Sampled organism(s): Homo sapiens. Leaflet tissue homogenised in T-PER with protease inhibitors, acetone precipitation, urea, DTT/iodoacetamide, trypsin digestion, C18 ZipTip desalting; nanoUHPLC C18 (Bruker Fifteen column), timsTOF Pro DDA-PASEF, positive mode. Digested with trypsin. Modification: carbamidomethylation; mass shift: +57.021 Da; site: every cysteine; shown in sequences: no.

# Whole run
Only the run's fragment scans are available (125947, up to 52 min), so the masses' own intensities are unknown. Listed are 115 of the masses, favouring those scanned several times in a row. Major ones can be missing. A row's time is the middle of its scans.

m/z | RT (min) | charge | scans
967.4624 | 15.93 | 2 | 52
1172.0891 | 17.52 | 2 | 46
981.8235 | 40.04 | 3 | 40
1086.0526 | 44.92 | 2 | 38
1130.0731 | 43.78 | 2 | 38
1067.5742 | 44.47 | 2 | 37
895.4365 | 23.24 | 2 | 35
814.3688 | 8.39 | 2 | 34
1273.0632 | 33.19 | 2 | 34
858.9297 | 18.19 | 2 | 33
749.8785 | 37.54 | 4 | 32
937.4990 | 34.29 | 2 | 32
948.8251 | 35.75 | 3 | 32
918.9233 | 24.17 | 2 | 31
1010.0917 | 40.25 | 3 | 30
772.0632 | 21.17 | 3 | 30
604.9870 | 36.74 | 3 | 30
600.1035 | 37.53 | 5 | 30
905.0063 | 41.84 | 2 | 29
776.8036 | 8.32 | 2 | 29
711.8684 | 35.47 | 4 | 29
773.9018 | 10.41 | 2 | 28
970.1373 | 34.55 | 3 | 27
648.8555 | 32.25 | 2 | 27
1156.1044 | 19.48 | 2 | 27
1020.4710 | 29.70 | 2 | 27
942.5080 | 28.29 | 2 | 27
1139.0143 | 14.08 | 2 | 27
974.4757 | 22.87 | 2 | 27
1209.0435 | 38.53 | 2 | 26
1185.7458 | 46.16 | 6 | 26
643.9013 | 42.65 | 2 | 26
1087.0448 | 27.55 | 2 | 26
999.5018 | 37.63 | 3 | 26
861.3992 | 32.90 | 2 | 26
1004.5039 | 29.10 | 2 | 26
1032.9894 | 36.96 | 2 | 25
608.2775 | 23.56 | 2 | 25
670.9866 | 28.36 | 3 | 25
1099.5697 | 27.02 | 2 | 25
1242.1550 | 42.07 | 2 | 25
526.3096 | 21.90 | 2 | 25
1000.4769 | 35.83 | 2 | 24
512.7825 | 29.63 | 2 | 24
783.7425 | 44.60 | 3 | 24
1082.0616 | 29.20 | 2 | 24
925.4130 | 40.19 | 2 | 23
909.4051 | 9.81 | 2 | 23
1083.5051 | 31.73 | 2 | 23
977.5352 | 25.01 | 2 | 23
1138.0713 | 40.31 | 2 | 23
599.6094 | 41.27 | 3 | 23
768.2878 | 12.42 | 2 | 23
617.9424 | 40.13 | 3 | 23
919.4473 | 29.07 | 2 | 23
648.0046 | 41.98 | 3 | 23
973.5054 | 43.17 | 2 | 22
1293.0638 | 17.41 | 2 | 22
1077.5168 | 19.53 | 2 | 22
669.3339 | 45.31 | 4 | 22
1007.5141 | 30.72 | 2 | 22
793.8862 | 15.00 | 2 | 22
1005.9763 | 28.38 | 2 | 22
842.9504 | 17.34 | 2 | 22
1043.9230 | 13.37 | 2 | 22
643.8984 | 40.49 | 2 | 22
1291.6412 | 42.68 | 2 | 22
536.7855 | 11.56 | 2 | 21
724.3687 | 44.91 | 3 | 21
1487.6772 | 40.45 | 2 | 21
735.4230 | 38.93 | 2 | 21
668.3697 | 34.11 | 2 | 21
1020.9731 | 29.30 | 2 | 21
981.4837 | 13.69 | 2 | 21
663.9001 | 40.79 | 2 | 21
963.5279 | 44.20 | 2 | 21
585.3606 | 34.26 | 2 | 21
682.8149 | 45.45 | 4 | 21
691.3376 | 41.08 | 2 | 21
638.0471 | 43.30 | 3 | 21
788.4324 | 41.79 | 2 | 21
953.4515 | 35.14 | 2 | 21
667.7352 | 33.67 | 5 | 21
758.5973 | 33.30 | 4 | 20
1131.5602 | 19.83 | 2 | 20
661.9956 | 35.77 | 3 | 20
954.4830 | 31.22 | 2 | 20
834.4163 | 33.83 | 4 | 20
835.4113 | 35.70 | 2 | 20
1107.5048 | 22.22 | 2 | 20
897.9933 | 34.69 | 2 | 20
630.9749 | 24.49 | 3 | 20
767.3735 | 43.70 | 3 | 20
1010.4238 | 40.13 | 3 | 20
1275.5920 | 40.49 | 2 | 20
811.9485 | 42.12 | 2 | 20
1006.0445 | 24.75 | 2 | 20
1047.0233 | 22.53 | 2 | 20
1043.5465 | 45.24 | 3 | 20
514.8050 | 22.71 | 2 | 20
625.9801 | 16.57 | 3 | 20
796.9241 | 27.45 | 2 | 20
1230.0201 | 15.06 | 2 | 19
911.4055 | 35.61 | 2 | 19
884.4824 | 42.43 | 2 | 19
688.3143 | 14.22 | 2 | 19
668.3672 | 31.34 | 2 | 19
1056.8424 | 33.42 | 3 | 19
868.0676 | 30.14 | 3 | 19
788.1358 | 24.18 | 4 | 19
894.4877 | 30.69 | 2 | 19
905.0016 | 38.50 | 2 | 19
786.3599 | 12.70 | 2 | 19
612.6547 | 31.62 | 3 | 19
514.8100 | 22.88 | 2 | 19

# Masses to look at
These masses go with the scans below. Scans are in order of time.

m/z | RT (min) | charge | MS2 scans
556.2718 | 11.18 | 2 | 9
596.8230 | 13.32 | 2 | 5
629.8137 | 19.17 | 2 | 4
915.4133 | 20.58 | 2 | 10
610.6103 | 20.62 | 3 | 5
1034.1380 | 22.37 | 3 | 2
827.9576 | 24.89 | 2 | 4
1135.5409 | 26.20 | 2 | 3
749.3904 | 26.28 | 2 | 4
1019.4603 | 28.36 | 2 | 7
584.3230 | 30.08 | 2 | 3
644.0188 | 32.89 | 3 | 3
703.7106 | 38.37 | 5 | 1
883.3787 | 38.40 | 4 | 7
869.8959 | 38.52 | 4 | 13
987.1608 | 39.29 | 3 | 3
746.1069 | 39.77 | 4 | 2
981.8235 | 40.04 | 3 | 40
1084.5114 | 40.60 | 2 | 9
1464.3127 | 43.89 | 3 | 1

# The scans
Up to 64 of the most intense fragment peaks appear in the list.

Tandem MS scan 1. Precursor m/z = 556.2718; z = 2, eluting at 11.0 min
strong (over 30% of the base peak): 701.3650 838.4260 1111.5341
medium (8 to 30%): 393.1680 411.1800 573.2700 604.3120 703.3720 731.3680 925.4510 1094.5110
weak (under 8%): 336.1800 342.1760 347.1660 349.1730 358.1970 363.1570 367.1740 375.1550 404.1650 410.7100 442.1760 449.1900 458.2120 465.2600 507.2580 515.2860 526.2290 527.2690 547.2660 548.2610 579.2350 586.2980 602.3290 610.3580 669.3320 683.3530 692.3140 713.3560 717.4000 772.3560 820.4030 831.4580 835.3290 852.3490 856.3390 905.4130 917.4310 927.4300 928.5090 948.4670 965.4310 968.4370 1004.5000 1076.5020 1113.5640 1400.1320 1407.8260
Peak identities: 507.2580 -> y4 | 604.3120 -> y5 +P | 701.3650 -> y6 +P | 838.4260 -> y7 +H | 925.4510 -> y8 +S | 411.1800 -> b3 +WSH | 692.3140 -> b6 +PPS | 852.3490 -> b7 +C | 965.4310 -> b8 +I | 586.2980 -> y5-H2O | 683.3530 -> y6-H2O | 342.1760 -> y6-H2O++ | 820.4030 -> y7-H2O | 410.7100 -> y7-H2O++ | 393.1680 -> b3-H2O | 547.2660 -> p-H2O++ | 1111.5341 -> p | 442.1760 -> int. PPSC
First choice: WSHPPSCIK (0.99)

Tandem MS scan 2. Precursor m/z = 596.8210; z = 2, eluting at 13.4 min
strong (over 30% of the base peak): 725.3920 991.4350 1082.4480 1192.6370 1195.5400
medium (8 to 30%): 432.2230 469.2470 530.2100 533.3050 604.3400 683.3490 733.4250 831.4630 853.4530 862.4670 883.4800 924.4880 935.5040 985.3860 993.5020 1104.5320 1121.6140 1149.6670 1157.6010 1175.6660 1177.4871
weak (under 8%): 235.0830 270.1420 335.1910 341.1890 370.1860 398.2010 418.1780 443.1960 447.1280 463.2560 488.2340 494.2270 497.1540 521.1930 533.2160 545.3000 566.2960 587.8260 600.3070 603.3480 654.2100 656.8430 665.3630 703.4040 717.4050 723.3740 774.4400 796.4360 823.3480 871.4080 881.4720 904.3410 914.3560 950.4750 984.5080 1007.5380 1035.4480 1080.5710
Peak identities: 533.3050 -> y5 | 733.4250 -> y7 +SL | 862.4670 -> y8 +E | 993.5020 -> y9 +M | 1121.6140 -> y10 +K | 443.1960 -> b4-NH3 | 587.8260 -> p-H2O++ | 1192.6370 -> p
First choice: AKMESLGITSR (0.90)

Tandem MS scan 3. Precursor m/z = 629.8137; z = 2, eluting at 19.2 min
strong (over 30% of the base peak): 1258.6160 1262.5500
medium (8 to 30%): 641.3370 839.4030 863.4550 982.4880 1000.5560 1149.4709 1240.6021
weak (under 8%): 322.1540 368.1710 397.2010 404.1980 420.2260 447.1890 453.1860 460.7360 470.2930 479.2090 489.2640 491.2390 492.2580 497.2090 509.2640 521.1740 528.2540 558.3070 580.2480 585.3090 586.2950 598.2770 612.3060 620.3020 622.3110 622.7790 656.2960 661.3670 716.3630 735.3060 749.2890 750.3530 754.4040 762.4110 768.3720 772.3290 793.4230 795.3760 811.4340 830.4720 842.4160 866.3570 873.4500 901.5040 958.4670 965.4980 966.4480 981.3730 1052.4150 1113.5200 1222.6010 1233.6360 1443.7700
Peak identities: 420.2260 -> y3 +WSK | 661.3670 -> y6 +GLA | 762.4110 -> y7 +T | 863.4550 -> y8 +T | 497.2090 -> b4 | 768.3720 -> b7 +TGL | 839.4030 -> b8 +A | 492.2580 -> y9-NH3++ | 479.2090 -> b4-H2O | 580.2480 -> b5-H2O | 750.3530 -> b7-H2O | 368.1710 -> a3 | 1258.6160 -> p
First choice: (-18.01)-EFHTTGLAWSK (0.35)

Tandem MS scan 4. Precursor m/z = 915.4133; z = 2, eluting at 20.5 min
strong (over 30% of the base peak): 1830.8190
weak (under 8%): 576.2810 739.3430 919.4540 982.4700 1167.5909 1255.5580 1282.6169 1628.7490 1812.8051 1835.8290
Peak identities: 576.2810 -> y5 | 739.3430 -> y6 +Y
First choice: TTCWDGKLEYPTCAK (0.60)

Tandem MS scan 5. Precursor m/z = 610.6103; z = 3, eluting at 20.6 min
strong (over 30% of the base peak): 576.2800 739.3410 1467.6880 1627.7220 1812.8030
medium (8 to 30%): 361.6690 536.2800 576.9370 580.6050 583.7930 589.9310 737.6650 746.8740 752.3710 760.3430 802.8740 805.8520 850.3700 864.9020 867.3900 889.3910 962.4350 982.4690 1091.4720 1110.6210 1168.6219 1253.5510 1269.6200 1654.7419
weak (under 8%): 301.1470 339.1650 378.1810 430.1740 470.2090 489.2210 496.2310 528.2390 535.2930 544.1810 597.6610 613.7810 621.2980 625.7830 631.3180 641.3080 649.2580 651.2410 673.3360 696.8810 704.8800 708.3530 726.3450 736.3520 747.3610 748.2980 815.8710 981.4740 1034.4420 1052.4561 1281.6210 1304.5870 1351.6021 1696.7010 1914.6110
Peak identities: 378.1810 -> y3 +CAK | 576.2800 -> y5 +PT | 739.3410 -> y6 +Y | 981.4740 -> y8 +LE | 583.7930 -> y10++ +GK | 1281.6210 -> y11 +D | 641.3080 -> y11++ | 1467.6880 -> y12 +W | 1627.7220 -> y13 +C | 864.9020 -> y14++ +T | 962.4350 -> b8 | 1091.4720 -> b9 +E | 1351.6021 -> b11 +YP | 361.6690 -> y6-NH3++ | 850.3700 -> y7-H2O | 805.8520 -> y13-NH3++ | 430.1740 -> int. PTCA
First choice: TTCWDGKLEYPTCAK (0.99)

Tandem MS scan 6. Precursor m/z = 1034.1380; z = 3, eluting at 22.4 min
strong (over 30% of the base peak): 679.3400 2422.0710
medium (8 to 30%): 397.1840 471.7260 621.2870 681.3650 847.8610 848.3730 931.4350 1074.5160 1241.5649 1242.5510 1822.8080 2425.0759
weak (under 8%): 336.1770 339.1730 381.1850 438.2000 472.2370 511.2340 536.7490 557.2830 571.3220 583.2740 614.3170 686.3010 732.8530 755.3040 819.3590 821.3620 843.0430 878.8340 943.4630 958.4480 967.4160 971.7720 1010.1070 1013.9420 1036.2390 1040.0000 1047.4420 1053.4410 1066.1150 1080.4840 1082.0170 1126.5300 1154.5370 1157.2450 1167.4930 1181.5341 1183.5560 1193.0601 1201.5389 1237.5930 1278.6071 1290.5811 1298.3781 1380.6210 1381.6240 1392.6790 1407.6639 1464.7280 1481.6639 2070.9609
Peak identities: 557.2830 -> y5 | 614.3170 -> y6 +G | 471.7260 -> y10++ | 1241.5649 -> y13 +P(+15.99)GE | 621.2870 -> y13++ | 819.3590 -> y17++ | 847.8610 -> y18++ +G | 1822.8080 -> y19 +Q | 1013.9420 -> y21++ +GF | 2422.0710 -> y25 | 1380.6210 -> y29++ | 679.3400 -> b8 | 1074.5160 -> b12 | 1278.6071 -> b14 +GF | 438.2000 -> int. P(+15.99)GP(+15.99)PG
First choice: GLP(+15.99)GP(+15.99)PGAP(+15.99)GPQGFQGPP(+15.99)GEP(+15.99)GEP(+15.99)GASGPMGPR (0.20) / GLP(+15.99)GPP(+15.99)GAP(+15.99)GPQGFQGP(+15.99)PGEP(+15.99)GEP(+15.99)GASGPMGPR (0.20)
The site of the modification is ambiguous.

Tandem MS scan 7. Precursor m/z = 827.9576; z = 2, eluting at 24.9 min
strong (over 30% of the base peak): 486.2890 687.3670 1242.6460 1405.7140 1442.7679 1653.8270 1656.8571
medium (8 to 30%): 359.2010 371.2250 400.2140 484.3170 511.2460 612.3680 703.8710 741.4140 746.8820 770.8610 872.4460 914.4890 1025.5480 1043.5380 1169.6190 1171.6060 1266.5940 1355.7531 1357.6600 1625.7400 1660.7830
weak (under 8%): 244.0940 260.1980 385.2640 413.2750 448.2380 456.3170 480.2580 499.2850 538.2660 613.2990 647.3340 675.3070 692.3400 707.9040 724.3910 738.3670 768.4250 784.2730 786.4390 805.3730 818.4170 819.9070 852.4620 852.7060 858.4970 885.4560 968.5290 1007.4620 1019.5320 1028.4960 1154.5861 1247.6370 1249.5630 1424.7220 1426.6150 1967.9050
Peak identities: 786.4390 -> y6 | 914.4890 -> y7 +Q | 1043.5380 -> y8 +E | 1171.6060 -> y9 +Q | 371.2250 -> b3 +KEL | 484.3170 -> b4 +L | 612.3680 -> b5 +Q | 741.4140 -> b6 +E | 768.4250 -> y6-H2O | 1025.5480 -> y8-H2O | 1154.5861 -> y9-NH3 | 724.3910 -> b6-NH3 | 852.4620 -> b7-NH3 | 456.3170 -> a4
First choice: KELLQEQLEQLQR (0.90)

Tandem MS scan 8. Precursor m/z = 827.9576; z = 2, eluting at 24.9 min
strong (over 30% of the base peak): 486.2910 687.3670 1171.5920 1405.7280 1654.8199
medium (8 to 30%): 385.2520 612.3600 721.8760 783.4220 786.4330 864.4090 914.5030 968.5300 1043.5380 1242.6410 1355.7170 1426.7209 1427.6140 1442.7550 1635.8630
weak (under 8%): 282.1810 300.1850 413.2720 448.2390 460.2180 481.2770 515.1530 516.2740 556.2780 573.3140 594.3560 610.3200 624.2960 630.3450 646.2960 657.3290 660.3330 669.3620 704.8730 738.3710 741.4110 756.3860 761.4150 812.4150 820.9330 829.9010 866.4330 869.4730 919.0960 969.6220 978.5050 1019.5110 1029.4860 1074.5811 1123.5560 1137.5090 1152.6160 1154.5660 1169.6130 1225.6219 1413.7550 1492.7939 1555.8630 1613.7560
Same precursor as scan 7 and at about the same time. The peaks in common include scan 7's b5, b6, y6, y7, y8 and y9.
Peak identities: 786.4330 -> y6 | 914.5030 -> y7 +Q | 1043.5380 -> y8 +E | 1171.5920 -> y9 +Q | 612.3600 -> b5 | 741.4110 -> b6 +E | 869.4730 -> b7 +Q | 1154.5660 -> y9-NH3 | 594.3560 -> b5-H2O
First choice: KELLQEQLEQLQR (0.90)

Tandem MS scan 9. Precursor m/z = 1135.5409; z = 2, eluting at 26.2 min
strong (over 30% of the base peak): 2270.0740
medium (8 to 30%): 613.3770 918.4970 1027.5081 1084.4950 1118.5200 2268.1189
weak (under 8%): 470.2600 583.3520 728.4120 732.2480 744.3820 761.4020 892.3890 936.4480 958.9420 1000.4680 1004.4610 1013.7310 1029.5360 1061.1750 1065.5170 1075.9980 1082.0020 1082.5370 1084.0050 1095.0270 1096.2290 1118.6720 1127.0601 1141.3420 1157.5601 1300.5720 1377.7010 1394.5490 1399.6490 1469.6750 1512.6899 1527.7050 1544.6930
Peak identities: 1027.5081 -> y9 | 1399.6490 -> y12 +ENE | 1527.7050 -> y13 +Q | 470.2600 -> b4 | 583.3520 -> b5 +I | 1000.4680 -> b8 +CQE | 1300.5720 -> b11 +NEG | 892.3890 -> y15-NH3++ | 2270.0740 -> p
First choice: NIELICQENEGENDPVLQR (0.90)

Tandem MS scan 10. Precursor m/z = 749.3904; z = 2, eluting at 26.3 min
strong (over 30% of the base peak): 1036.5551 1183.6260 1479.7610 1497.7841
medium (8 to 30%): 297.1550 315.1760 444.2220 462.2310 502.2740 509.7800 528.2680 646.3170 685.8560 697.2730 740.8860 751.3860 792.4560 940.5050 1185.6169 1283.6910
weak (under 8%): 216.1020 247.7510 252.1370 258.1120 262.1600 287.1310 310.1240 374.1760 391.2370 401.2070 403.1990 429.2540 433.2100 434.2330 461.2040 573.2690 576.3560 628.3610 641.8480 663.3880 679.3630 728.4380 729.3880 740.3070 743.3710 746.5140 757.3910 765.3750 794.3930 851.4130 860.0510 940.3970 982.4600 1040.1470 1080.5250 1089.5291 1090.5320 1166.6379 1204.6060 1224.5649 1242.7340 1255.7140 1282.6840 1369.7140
Peak identities: 391.2370 -> y3 +PFK | 576.3560 -> y5 +GK | 663.3880 -> y6 +S | 1036.5551 -> y9 +PFE | 1183.6260 -> y10 +F | 1282.6840 -> y11 +V | 641.8480 -> y11++ | 1369.7140 -> y12 +S | 216.1020 -> b2 +QS | 462.2310 -> b4 +VF | 1204.6060 -> b11 | 509.7800 -> y9-H2O++ | 297.1550 -> b3-H2O | 444.2220 -> b4-H2O | 1089.5291 -> b10-H2O | 1090.5320 -> b10-NH3 | 740.8860 -> p-NH3++ | 1497.7841 -> p | 374.1760 -> int. PFE | 461.2040 -> int. PFES
First choice: QSVFPFESGKPFK (0.99)

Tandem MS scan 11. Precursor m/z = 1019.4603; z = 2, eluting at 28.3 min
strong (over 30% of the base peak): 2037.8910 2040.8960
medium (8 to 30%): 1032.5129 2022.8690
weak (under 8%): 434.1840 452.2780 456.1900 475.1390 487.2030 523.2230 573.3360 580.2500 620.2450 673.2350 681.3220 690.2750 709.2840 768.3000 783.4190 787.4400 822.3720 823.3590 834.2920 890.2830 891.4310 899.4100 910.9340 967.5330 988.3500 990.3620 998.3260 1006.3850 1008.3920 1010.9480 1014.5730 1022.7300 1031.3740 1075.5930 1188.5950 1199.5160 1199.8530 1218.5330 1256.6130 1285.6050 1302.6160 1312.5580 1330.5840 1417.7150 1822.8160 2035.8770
Peak identities: 523.2230 -> y4 | 580.2500 -> y5 +G | 709.2840 -> y6 +E | 822.3720 -> y7 +L | 1032.5129 -> y9 +PI | 1188.5950 -> y11 +GV | 1302.6160 -> y12 +N | 910.9340 -> y16++ | 475.1390 -> b4 | 1006.3850 -> b9 | 1285.6050 -> y12-NH3 | 890.2830 -> b8-NH3 | 1199.5160 -> b11-NH3 | 1312.5580 -> b12-NH3 | 1010.9480 -> p-NH3++ | 2037.8910 -> p
First choice: CGPCFNNGVPILEGTSCR (0.90)

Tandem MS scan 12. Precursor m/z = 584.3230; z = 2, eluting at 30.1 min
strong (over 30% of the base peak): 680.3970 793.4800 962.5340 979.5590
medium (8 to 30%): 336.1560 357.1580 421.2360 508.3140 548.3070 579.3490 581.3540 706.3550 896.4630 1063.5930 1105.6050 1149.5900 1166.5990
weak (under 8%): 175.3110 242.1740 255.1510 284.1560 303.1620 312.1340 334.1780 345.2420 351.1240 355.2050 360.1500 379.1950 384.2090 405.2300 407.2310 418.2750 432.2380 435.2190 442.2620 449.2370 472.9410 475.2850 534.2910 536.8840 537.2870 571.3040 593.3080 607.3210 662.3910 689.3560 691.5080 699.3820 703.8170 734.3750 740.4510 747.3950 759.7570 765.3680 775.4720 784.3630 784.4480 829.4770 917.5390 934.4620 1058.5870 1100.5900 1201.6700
Peak identities: 508.3140 -> y4 | 579.3490 -> y5 +A | 680.3970 -> y6 +T | 793.4800 -> y7 +L | 979.5590 -> y8 +W | 662.3910 -> y6-H2O | 775.4720 -> y7-H2O | 962.5340 -> y8-NH3 | 357.1580 -> b3-H2O | 334.1780 -> int. AYV | 336.1560 -> int. TAY | 449.2370 -> int. LTAY
First choice: STWLTAYVVK (0.99)

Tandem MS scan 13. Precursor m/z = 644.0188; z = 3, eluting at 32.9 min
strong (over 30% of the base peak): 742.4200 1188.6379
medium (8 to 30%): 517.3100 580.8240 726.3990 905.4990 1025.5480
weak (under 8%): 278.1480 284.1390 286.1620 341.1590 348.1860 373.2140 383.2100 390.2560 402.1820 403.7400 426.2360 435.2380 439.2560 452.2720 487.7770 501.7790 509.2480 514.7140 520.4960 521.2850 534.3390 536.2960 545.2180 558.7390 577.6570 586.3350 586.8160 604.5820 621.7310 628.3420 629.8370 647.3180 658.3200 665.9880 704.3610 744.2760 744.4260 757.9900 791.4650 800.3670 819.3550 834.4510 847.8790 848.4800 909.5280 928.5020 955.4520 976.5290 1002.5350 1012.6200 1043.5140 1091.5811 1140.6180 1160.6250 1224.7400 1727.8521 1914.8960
Peak identities: 517.3100 -> y5 | 742.4200 -> y7 +PQ | 928.5020 -> y8 +W | 1025.5480 -> y9 +P | 534.3390 -> b5 | 791.4650 -> b7 +WA | 848.4800 -> b8 +G | 905.4990 -> b9 +G | 501.7790 -> b10++ +P | 1188.6379 -> b11 +W | 628.3420 -> y6-NH3 | 284.1390 -> int. PW | 341.1590 -> int. GPW | 509.2480 -> int. PWPQ | 536.2960 -> int. LHVW
First choice: ALLHVWAGGPWPQGATLR (0.90)

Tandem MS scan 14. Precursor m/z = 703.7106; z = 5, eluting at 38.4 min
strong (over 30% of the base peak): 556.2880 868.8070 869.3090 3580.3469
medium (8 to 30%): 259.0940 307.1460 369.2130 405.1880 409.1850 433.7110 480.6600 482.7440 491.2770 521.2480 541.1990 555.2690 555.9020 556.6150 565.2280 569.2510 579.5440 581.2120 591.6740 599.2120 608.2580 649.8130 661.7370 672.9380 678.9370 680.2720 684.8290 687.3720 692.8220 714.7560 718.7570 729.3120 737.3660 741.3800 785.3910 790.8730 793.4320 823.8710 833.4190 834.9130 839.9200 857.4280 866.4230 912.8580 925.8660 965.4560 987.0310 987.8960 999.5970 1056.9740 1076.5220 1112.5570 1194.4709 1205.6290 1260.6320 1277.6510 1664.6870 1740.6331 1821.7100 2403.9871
Peak identities: 307.1460 -> y2 +CK | 521.2480 -> y4 +DV | 482.7440 -> y8++ | 684.8290 -> y12++ | 741.3800 -> y13++ +L | 833.4190 -> y15++ +PS | 569.2510 -> b5 | 661.7370 -> b11++ | 868.8070 -> b15++ | 2403.9871 -> b22 | 718.7570 -> b12-NH3++ | 369.2130 -> int. PSLA
First choice: SHCIAEVENDEMPADLPSLAADFVESKDVCK, carrying a potassium ion in place of a proton (+37.956 Da) at an undetermined site (0.40)

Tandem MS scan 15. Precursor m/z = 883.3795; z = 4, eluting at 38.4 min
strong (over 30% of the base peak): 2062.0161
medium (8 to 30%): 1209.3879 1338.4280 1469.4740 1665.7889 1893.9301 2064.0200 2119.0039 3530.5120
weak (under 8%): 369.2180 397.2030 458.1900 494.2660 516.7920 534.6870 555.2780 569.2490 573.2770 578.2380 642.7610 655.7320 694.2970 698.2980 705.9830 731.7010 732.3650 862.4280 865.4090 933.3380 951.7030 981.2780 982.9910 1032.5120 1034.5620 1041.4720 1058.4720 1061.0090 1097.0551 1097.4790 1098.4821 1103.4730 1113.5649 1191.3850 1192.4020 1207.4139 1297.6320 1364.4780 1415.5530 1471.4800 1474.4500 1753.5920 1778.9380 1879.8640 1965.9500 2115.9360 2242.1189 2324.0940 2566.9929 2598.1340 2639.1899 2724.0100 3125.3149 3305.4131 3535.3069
Peak identities: 865.4090 -> y7 | 1297.6320 -> y11 | 1665.7889 -> y15 | 1893.9301 -> y17 +DL | 982.9910 -> y18++ +A | 2062.0161 -> y19 +P | 569.2490 -> b5 | 698.2980 -> b6 +E | 578.2380 -> b10++ | 1469.4740 -> b12 +E(+37.95)M(+15.99) | 933.3380 -> b16++ | 2566.9929 -> b23 | 3125.3149 -> b28 | 732.3650 -> y13-H2O++ | 3530.5120 -> p | 458.1900 -> int. VEND | 555.2780 -> int. PSLAAD
First choice: SHCIAEVENDEM(+15.99)PADLPSLAADFVESKDVCK plus a calcium ion in place of two protons (+37.947 Da), site not determined (0.40)

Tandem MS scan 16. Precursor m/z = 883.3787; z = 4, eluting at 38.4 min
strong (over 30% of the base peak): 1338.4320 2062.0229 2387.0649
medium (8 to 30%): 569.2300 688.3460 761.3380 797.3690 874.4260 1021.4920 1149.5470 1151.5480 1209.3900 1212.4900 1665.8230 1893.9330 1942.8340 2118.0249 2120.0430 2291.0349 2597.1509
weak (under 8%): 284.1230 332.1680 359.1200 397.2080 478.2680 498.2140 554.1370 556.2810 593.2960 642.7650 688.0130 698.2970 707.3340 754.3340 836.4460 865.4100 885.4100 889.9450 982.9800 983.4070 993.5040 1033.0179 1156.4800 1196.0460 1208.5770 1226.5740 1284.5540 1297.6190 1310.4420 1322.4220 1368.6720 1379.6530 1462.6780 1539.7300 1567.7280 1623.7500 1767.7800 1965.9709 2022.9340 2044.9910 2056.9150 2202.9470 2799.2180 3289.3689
Peak identities: 865.4100 -> y7 | 556.2810 -> y9++ +FV | 1226.5740 -> y10 +D | 1297.6190 -> y11 +A | 1368.6720 -> y12 +A | 1665.8230 -> y15 +PSL | 889.9450 -> y16++ +L | 1893.9330 -> y17 +D | 982.9800 -> y18++ +A | 2062.0229 -> y19 +P | 688.0130 -> y19+++ | 498.2140 -> b4 | 698.2970 -> b6 +AE | 797.3690 -> b7 +V | 1208.5770 -> y10-H2O | 2044.9910 -> y19-NH3 | 3289.3689 -> y29-NH3 | 284.1230 -> int. PAD | 359.1200 -> int. NDE | 397.2080 -> int. PADL | 688.3460 -> y19+++ iso1
First choice: SHCIAEVENDEM(+15.99)PADLPSLAADFVESKDVCK, carrying a calcium ion in place of two protons (+37.947 Da) at an undetermined site (0.40)

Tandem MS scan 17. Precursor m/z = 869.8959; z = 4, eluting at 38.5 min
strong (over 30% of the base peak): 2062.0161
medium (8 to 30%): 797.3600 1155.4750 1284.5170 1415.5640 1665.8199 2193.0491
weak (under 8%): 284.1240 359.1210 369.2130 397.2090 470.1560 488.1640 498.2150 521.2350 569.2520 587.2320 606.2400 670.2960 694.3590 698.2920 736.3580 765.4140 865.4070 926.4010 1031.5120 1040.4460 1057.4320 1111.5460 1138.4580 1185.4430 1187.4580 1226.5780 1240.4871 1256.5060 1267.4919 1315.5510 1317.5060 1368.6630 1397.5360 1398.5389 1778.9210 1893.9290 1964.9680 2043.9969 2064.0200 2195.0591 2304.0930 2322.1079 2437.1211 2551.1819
Peak identities: 521.2350 -> y4 | 736.3580 -> y6 +SK | 865.4070 -> y7 +E | 1111.5460 -> y9 +FV | 1226.5780 -> y10 +D | 1368.6630 -> y12 +AA | 1665.8199 -> y15 +PSL | 1778.9210 -> y16 +L | 1893.9290 -> y17 +D | 1964.9680 -> y18 +A | 2062.0161 -> y19 +P | 1031.5120 -> y19++ | 2193.0491 -> y20 +M | 2322.1079 -> y21 +E | 2437.1211 -> y22 +D | 2551.1819 -> y23 +N | 498.2150 -> b4 | 569.2520 -> b5 +A | 698.2920 -> b6 +E | 797.3600 -> b7 +V | 926.4010 -> b8 +E | 1040.4460 -> b9 +N | 1155.4750 -> b10 +D | 1284.5170 -> b11 +E | 1415.5640 -> b12 +M | 2043.9969 -> y19-H2O | 2304.0930 -> y21-H2O | 1138.4580 -> b10-NH3 | 1267.4919 -> b11-NH3 | 1397.5360 -> b12-H2O | 1398.5389 -> b12-NH3 | 670.2960 -> a6 | 284.1240 -> int. PAD | 359.1210 -> int. END | 369.2130 -> int. PSLA | 397.2090 -> int. PADL | 488.1640 -> int. ENDE
First choice: SHCIAEVENDEMPADLPSLAADFVESKDVCK (0.98)

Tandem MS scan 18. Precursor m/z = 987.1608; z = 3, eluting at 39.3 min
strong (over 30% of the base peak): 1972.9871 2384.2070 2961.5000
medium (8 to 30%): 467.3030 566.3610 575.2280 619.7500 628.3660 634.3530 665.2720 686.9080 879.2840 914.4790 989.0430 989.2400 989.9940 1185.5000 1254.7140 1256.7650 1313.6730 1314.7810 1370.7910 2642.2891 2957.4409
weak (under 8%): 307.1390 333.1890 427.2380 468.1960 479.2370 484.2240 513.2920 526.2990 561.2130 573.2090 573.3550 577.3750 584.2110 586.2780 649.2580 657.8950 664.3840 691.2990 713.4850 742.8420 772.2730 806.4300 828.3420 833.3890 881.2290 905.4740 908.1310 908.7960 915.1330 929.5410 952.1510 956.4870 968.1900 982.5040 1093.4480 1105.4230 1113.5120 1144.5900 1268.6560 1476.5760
Peak identities: 566.3610 -> y5 | 1256.7650 -> y11 | 1370.7910 -> y13 +GG | 1144.5900 -> y21++ | 2642.2891 -> y24 +PCP | 575.2280 -> b5 | 1476.5760 -> b13
First choice: YGPPCPSCP(+15.99)APEFLGGPSVFLFPPKPK (0.15) / YGPPCPSCPAP(+15.99)EFLGGPSVFLFPPKPK (0.15)
The site of the modification is ambiguous.

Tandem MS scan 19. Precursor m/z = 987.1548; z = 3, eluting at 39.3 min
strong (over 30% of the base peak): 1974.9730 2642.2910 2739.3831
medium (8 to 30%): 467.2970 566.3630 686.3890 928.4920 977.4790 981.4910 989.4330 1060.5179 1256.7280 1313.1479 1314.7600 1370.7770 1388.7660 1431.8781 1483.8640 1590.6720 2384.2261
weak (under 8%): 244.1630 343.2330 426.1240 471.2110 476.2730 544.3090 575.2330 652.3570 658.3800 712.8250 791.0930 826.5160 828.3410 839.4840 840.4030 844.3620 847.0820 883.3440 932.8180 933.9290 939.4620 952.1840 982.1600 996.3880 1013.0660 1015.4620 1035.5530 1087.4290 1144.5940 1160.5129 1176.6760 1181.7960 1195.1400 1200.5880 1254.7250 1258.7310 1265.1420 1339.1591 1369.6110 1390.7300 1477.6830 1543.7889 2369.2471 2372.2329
Peak identities: 244.1630 -> y2 +PK | 566.3630 -> y5 +PPK | 826.5160 -> y7 +LF | 1256.7280 -> y11 | 1370.7770 -> y13 +GG | 1483.8640 -> y14 +L | 1144.5940 -> y21++ | 2642.2910 -> y24 +PCP | 2739.3831 -> y25 +P | 575.2330 -> b5 | 1087.4290 -> b10 | 928.4920 -> y17-NH3++ | 1313.1479 -> y24-NH3++ | 981.4910 -> p-NH3+++ | 544.3090 -> int. PSVFL
First choice: YGPPCPSCPAP(+15.99)EFLGGPSVFLFPPKPK (0.15) / YGPP(+15.99)CPSCPAPEFLGGPSVFLFPPKPK (0.10) / YGP(+15.99)PCPSCPAPEFLGGPSVFLFPPKPK (0.10)
The site of the modification is ambiguous.

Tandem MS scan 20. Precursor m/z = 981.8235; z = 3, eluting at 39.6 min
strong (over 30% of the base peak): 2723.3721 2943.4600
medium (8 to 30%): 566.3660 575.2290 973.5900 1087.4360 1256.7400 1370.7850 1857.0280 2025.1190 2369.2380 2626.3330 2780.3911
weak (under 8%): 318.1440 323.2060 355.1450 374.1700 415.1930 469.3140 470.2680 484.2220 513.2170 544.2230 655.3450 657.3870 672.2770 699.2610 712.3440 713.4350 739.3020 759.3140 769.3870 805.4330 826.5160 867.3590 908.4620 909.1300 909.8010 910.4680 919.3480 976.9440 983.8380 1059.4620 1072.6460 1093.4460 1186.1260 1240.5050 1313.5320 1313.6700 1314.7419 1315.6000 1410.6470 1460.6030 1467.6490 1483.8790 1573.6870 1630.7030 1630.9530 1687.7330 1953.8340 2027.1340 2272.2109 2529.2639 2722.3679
Peak identities: 469.3140 -> y4 | 566.3660 -> y5 +P | 713.4350 -> y6 +F | 826.5160 -> y7 +L | 973.5900 -> y8 +F | 1072.6460 -> y9 +V | 1256.7400 -> y11 +PS | 657.3870 -> y12++ +G | 1370.7850 -> y13 +G | 1483.8790 -> y14 +L | 1630.9530 -> y15 +F | 1857.0280 -> y17 +PE | 2025.1190 -> y19 +PA | 2272.2109 -> y21 +SC | 2369.2380 -> y22 +P | 2529.2639 -> y23 +C | 2626.3330 -> y24 +P | 1313.6700 -> y24++ | 2723.3721 -> y25 +P | 908.4620 -> y25+++ | 2780.3911 -> y26 +G | 318.1440 -> b3 +YGP | 415.1930 -> b4 +P | 575.2290 -> b5 +C | 672.2770 -> b6 +P | 759.3140 -> b7 +S | 919.3480 -> b8 +C | 1087.4360 -> b10 +PA | 1313.5320 -> b12 +PE | 1460.6030 -> b13 +F | 1573.6870 -> b14 +L | 1630.7030 -> b15 +G | 1687.7330 -> b16 +G | 2943.4600 -> p | 323.2060 -> int. PPK | 355.1450 -> int. PPC | 374.1700 -> int. PEF | 513.2170 -> int. PSCPA | 655.3450 -> int. PAPEFL | 699.2610 -> int. PPCPSC
First choice: YGPPCPSCPAPEFLGGPSVFLFPPKPK (0.99)

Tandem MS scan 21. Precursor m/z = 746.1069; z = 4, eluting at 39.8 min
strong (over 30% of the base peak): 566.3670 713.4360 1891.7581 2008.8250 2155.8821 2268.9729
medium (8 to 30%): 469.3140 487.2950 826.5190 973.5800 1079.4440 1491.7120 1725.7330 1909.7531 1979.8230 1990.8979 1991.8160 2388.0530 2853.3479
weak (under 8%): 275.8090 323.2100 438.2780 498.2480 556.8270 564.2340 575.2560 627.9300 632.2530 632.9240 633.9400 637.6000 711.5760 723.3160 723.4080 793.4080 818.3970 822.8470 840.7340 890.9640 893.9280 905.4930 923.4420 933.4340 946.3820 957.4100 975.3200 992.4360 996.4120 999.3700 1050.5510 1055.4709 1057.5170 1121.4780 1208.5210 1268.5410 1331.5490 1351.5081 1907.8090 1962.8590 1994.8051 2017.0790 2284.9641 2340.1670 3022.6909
Peak identities: 469.3140 -> y4 | 566.3670 -> y5 +P | 713.4360 -> y6 +F | 826.5190 -> y7 +L | 973.5800 -> y8 +F | 487.2950 -> y8++ | 1351.5081 -> b12 | 1909.7531 -> b18 | 2008.8250 -> b19 +V | 2155.8821 -> b20 +F | 2268.9729 -> b21 +L | 890.9640 -> y16-NH3++ | 1891.7581 -> b18-H2O
First choice: YGPPCPSCPAPEFLGGPSVFLFPPKPK with a potassium ion in place of a proton (+37.956 Da); the site is not settled (0.40)

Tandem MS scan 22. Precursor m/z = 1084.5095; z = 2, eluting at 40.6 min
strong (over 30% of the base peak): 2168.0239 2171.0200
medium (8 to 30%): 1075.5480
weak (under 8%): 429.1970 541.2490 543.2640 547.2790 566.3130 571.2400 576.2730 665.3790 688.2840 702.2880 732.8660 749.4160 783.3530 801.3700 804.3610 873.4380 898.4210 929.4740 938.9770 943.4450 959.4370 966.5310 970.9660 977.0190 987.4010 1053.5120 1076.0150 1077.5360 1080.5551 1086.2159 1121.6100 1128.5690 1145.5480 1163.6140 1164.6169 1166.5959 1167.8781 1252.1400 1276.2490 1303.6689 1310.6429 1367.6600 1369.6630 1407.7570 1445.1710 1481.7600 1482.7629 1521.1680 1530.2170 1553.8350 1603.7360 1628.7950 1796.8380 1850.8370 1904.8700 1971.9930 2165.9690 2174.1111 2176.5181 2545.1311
Peak identities: 566.3130 -> y4 | 665.3790 -> y5 +V | 1163.6140 -> y9 | 1310.6429 -> y10 +M(+15.99) | 1367.6600 -> y11 +G | 898.4210 -> y15++ | 688.2840 -> b7 | 801.3700 -> b8 +I | 1303.6689 -> y11-CH4SO | 783.3530 -> b8-H2O | 987.4010 -> b10-H2O | 1076.0150 -> p-NH3++ | 2168.0239 -> p | 1164.6169 -> y9 iso1
First choice: VEGSDAEIGM(+15.99)SPWQVMLFR (0.85)

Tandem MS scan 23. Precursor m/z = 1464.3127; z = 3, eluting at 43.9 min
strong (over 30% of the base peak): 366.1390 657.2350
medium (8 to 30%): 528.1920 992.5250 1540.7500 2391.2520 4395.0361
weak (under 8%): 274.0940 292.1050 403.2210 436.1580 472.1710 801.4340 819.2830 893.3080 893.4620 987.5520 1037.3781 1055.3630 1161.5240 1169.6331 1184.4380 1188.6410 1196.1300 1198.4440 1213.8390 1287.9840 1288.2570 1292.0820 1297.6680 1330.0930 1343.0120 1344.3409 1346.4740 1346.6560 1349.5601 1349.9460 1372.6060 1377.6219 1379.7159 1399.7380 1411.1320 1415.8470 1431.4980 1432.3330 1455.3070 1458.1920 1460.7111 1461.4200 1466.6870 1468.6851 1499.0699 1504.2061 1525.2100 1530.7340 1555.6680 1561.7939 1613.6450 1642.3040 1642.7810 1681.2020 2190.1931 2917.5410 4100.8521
Peak identities: no assignments
First choice: no confident match

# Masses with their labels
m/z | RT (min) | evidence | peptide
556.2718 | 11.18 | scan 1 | WSHPPSCIK
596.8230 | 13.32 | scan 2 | AKMESLGITSR
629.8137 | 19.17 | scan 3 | (-18.01)-EFHTTGLAWSK (only a guess)
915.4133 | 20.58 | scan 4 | TTCWDGKLEYPTCAK (uncertain)
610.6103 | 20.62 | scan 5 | TTCWDGKLEYPTCAK
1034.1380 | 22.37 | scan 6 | GLP(+15.99)GP(+15.99)PGAP(+15.99)GPQGFQGPP(+15.99)GEP(+15.99)GEP(+15.99)GASGPMGPR (only a guess)
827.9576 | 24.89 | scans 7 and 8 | KELLQEQLEQLQR
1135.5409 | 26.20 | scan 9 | NIELICQENEGENDPVLQR
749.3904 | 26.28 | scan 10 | QSVFPFESGKPFK
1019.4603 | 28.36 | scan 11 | CGPCFNNGVPILEGTSCR
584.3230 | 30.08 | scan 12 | STWLTAYVVK
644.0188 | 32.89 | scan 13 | ALLHVWAGGPWPQGATLR
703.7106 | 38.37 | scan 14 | SHCIAEVENDEMPADLPSLAADFVESKDVCK plus a potassium ion in place of a proton (+37.956 Da), site not determined (only a guess)
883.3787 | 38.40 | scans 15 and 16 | SHCIAEVENDEM(+15.99)PADLPSLAADFVESKDVCK, carrying a calcium ion in place of two protons (+37.947 Da) at an undetermined site (only a guess)
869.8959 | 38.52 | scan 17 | SHCIAEVENDEMPADLPSLAADFVESKDVCK
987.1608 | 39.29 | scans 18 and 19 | YGPPCPSCP(+15.99)APEFLGGPSVFLFPPKPK (only a guess)
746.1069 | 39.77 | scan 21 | YGPPCPSCPAPEFLGGPSVFLFPPKPK + a potassium ion in place of a proton (+37.956 Da) (site open) (only a guess)
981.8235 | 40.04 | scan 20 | YGPPCPSCPAPEFLGGPSVFLFPPKPK
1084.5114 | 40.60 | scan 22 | VEGSDAEIGM(+15.99)SPWQVMLFR
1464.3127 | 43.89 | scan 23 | unknown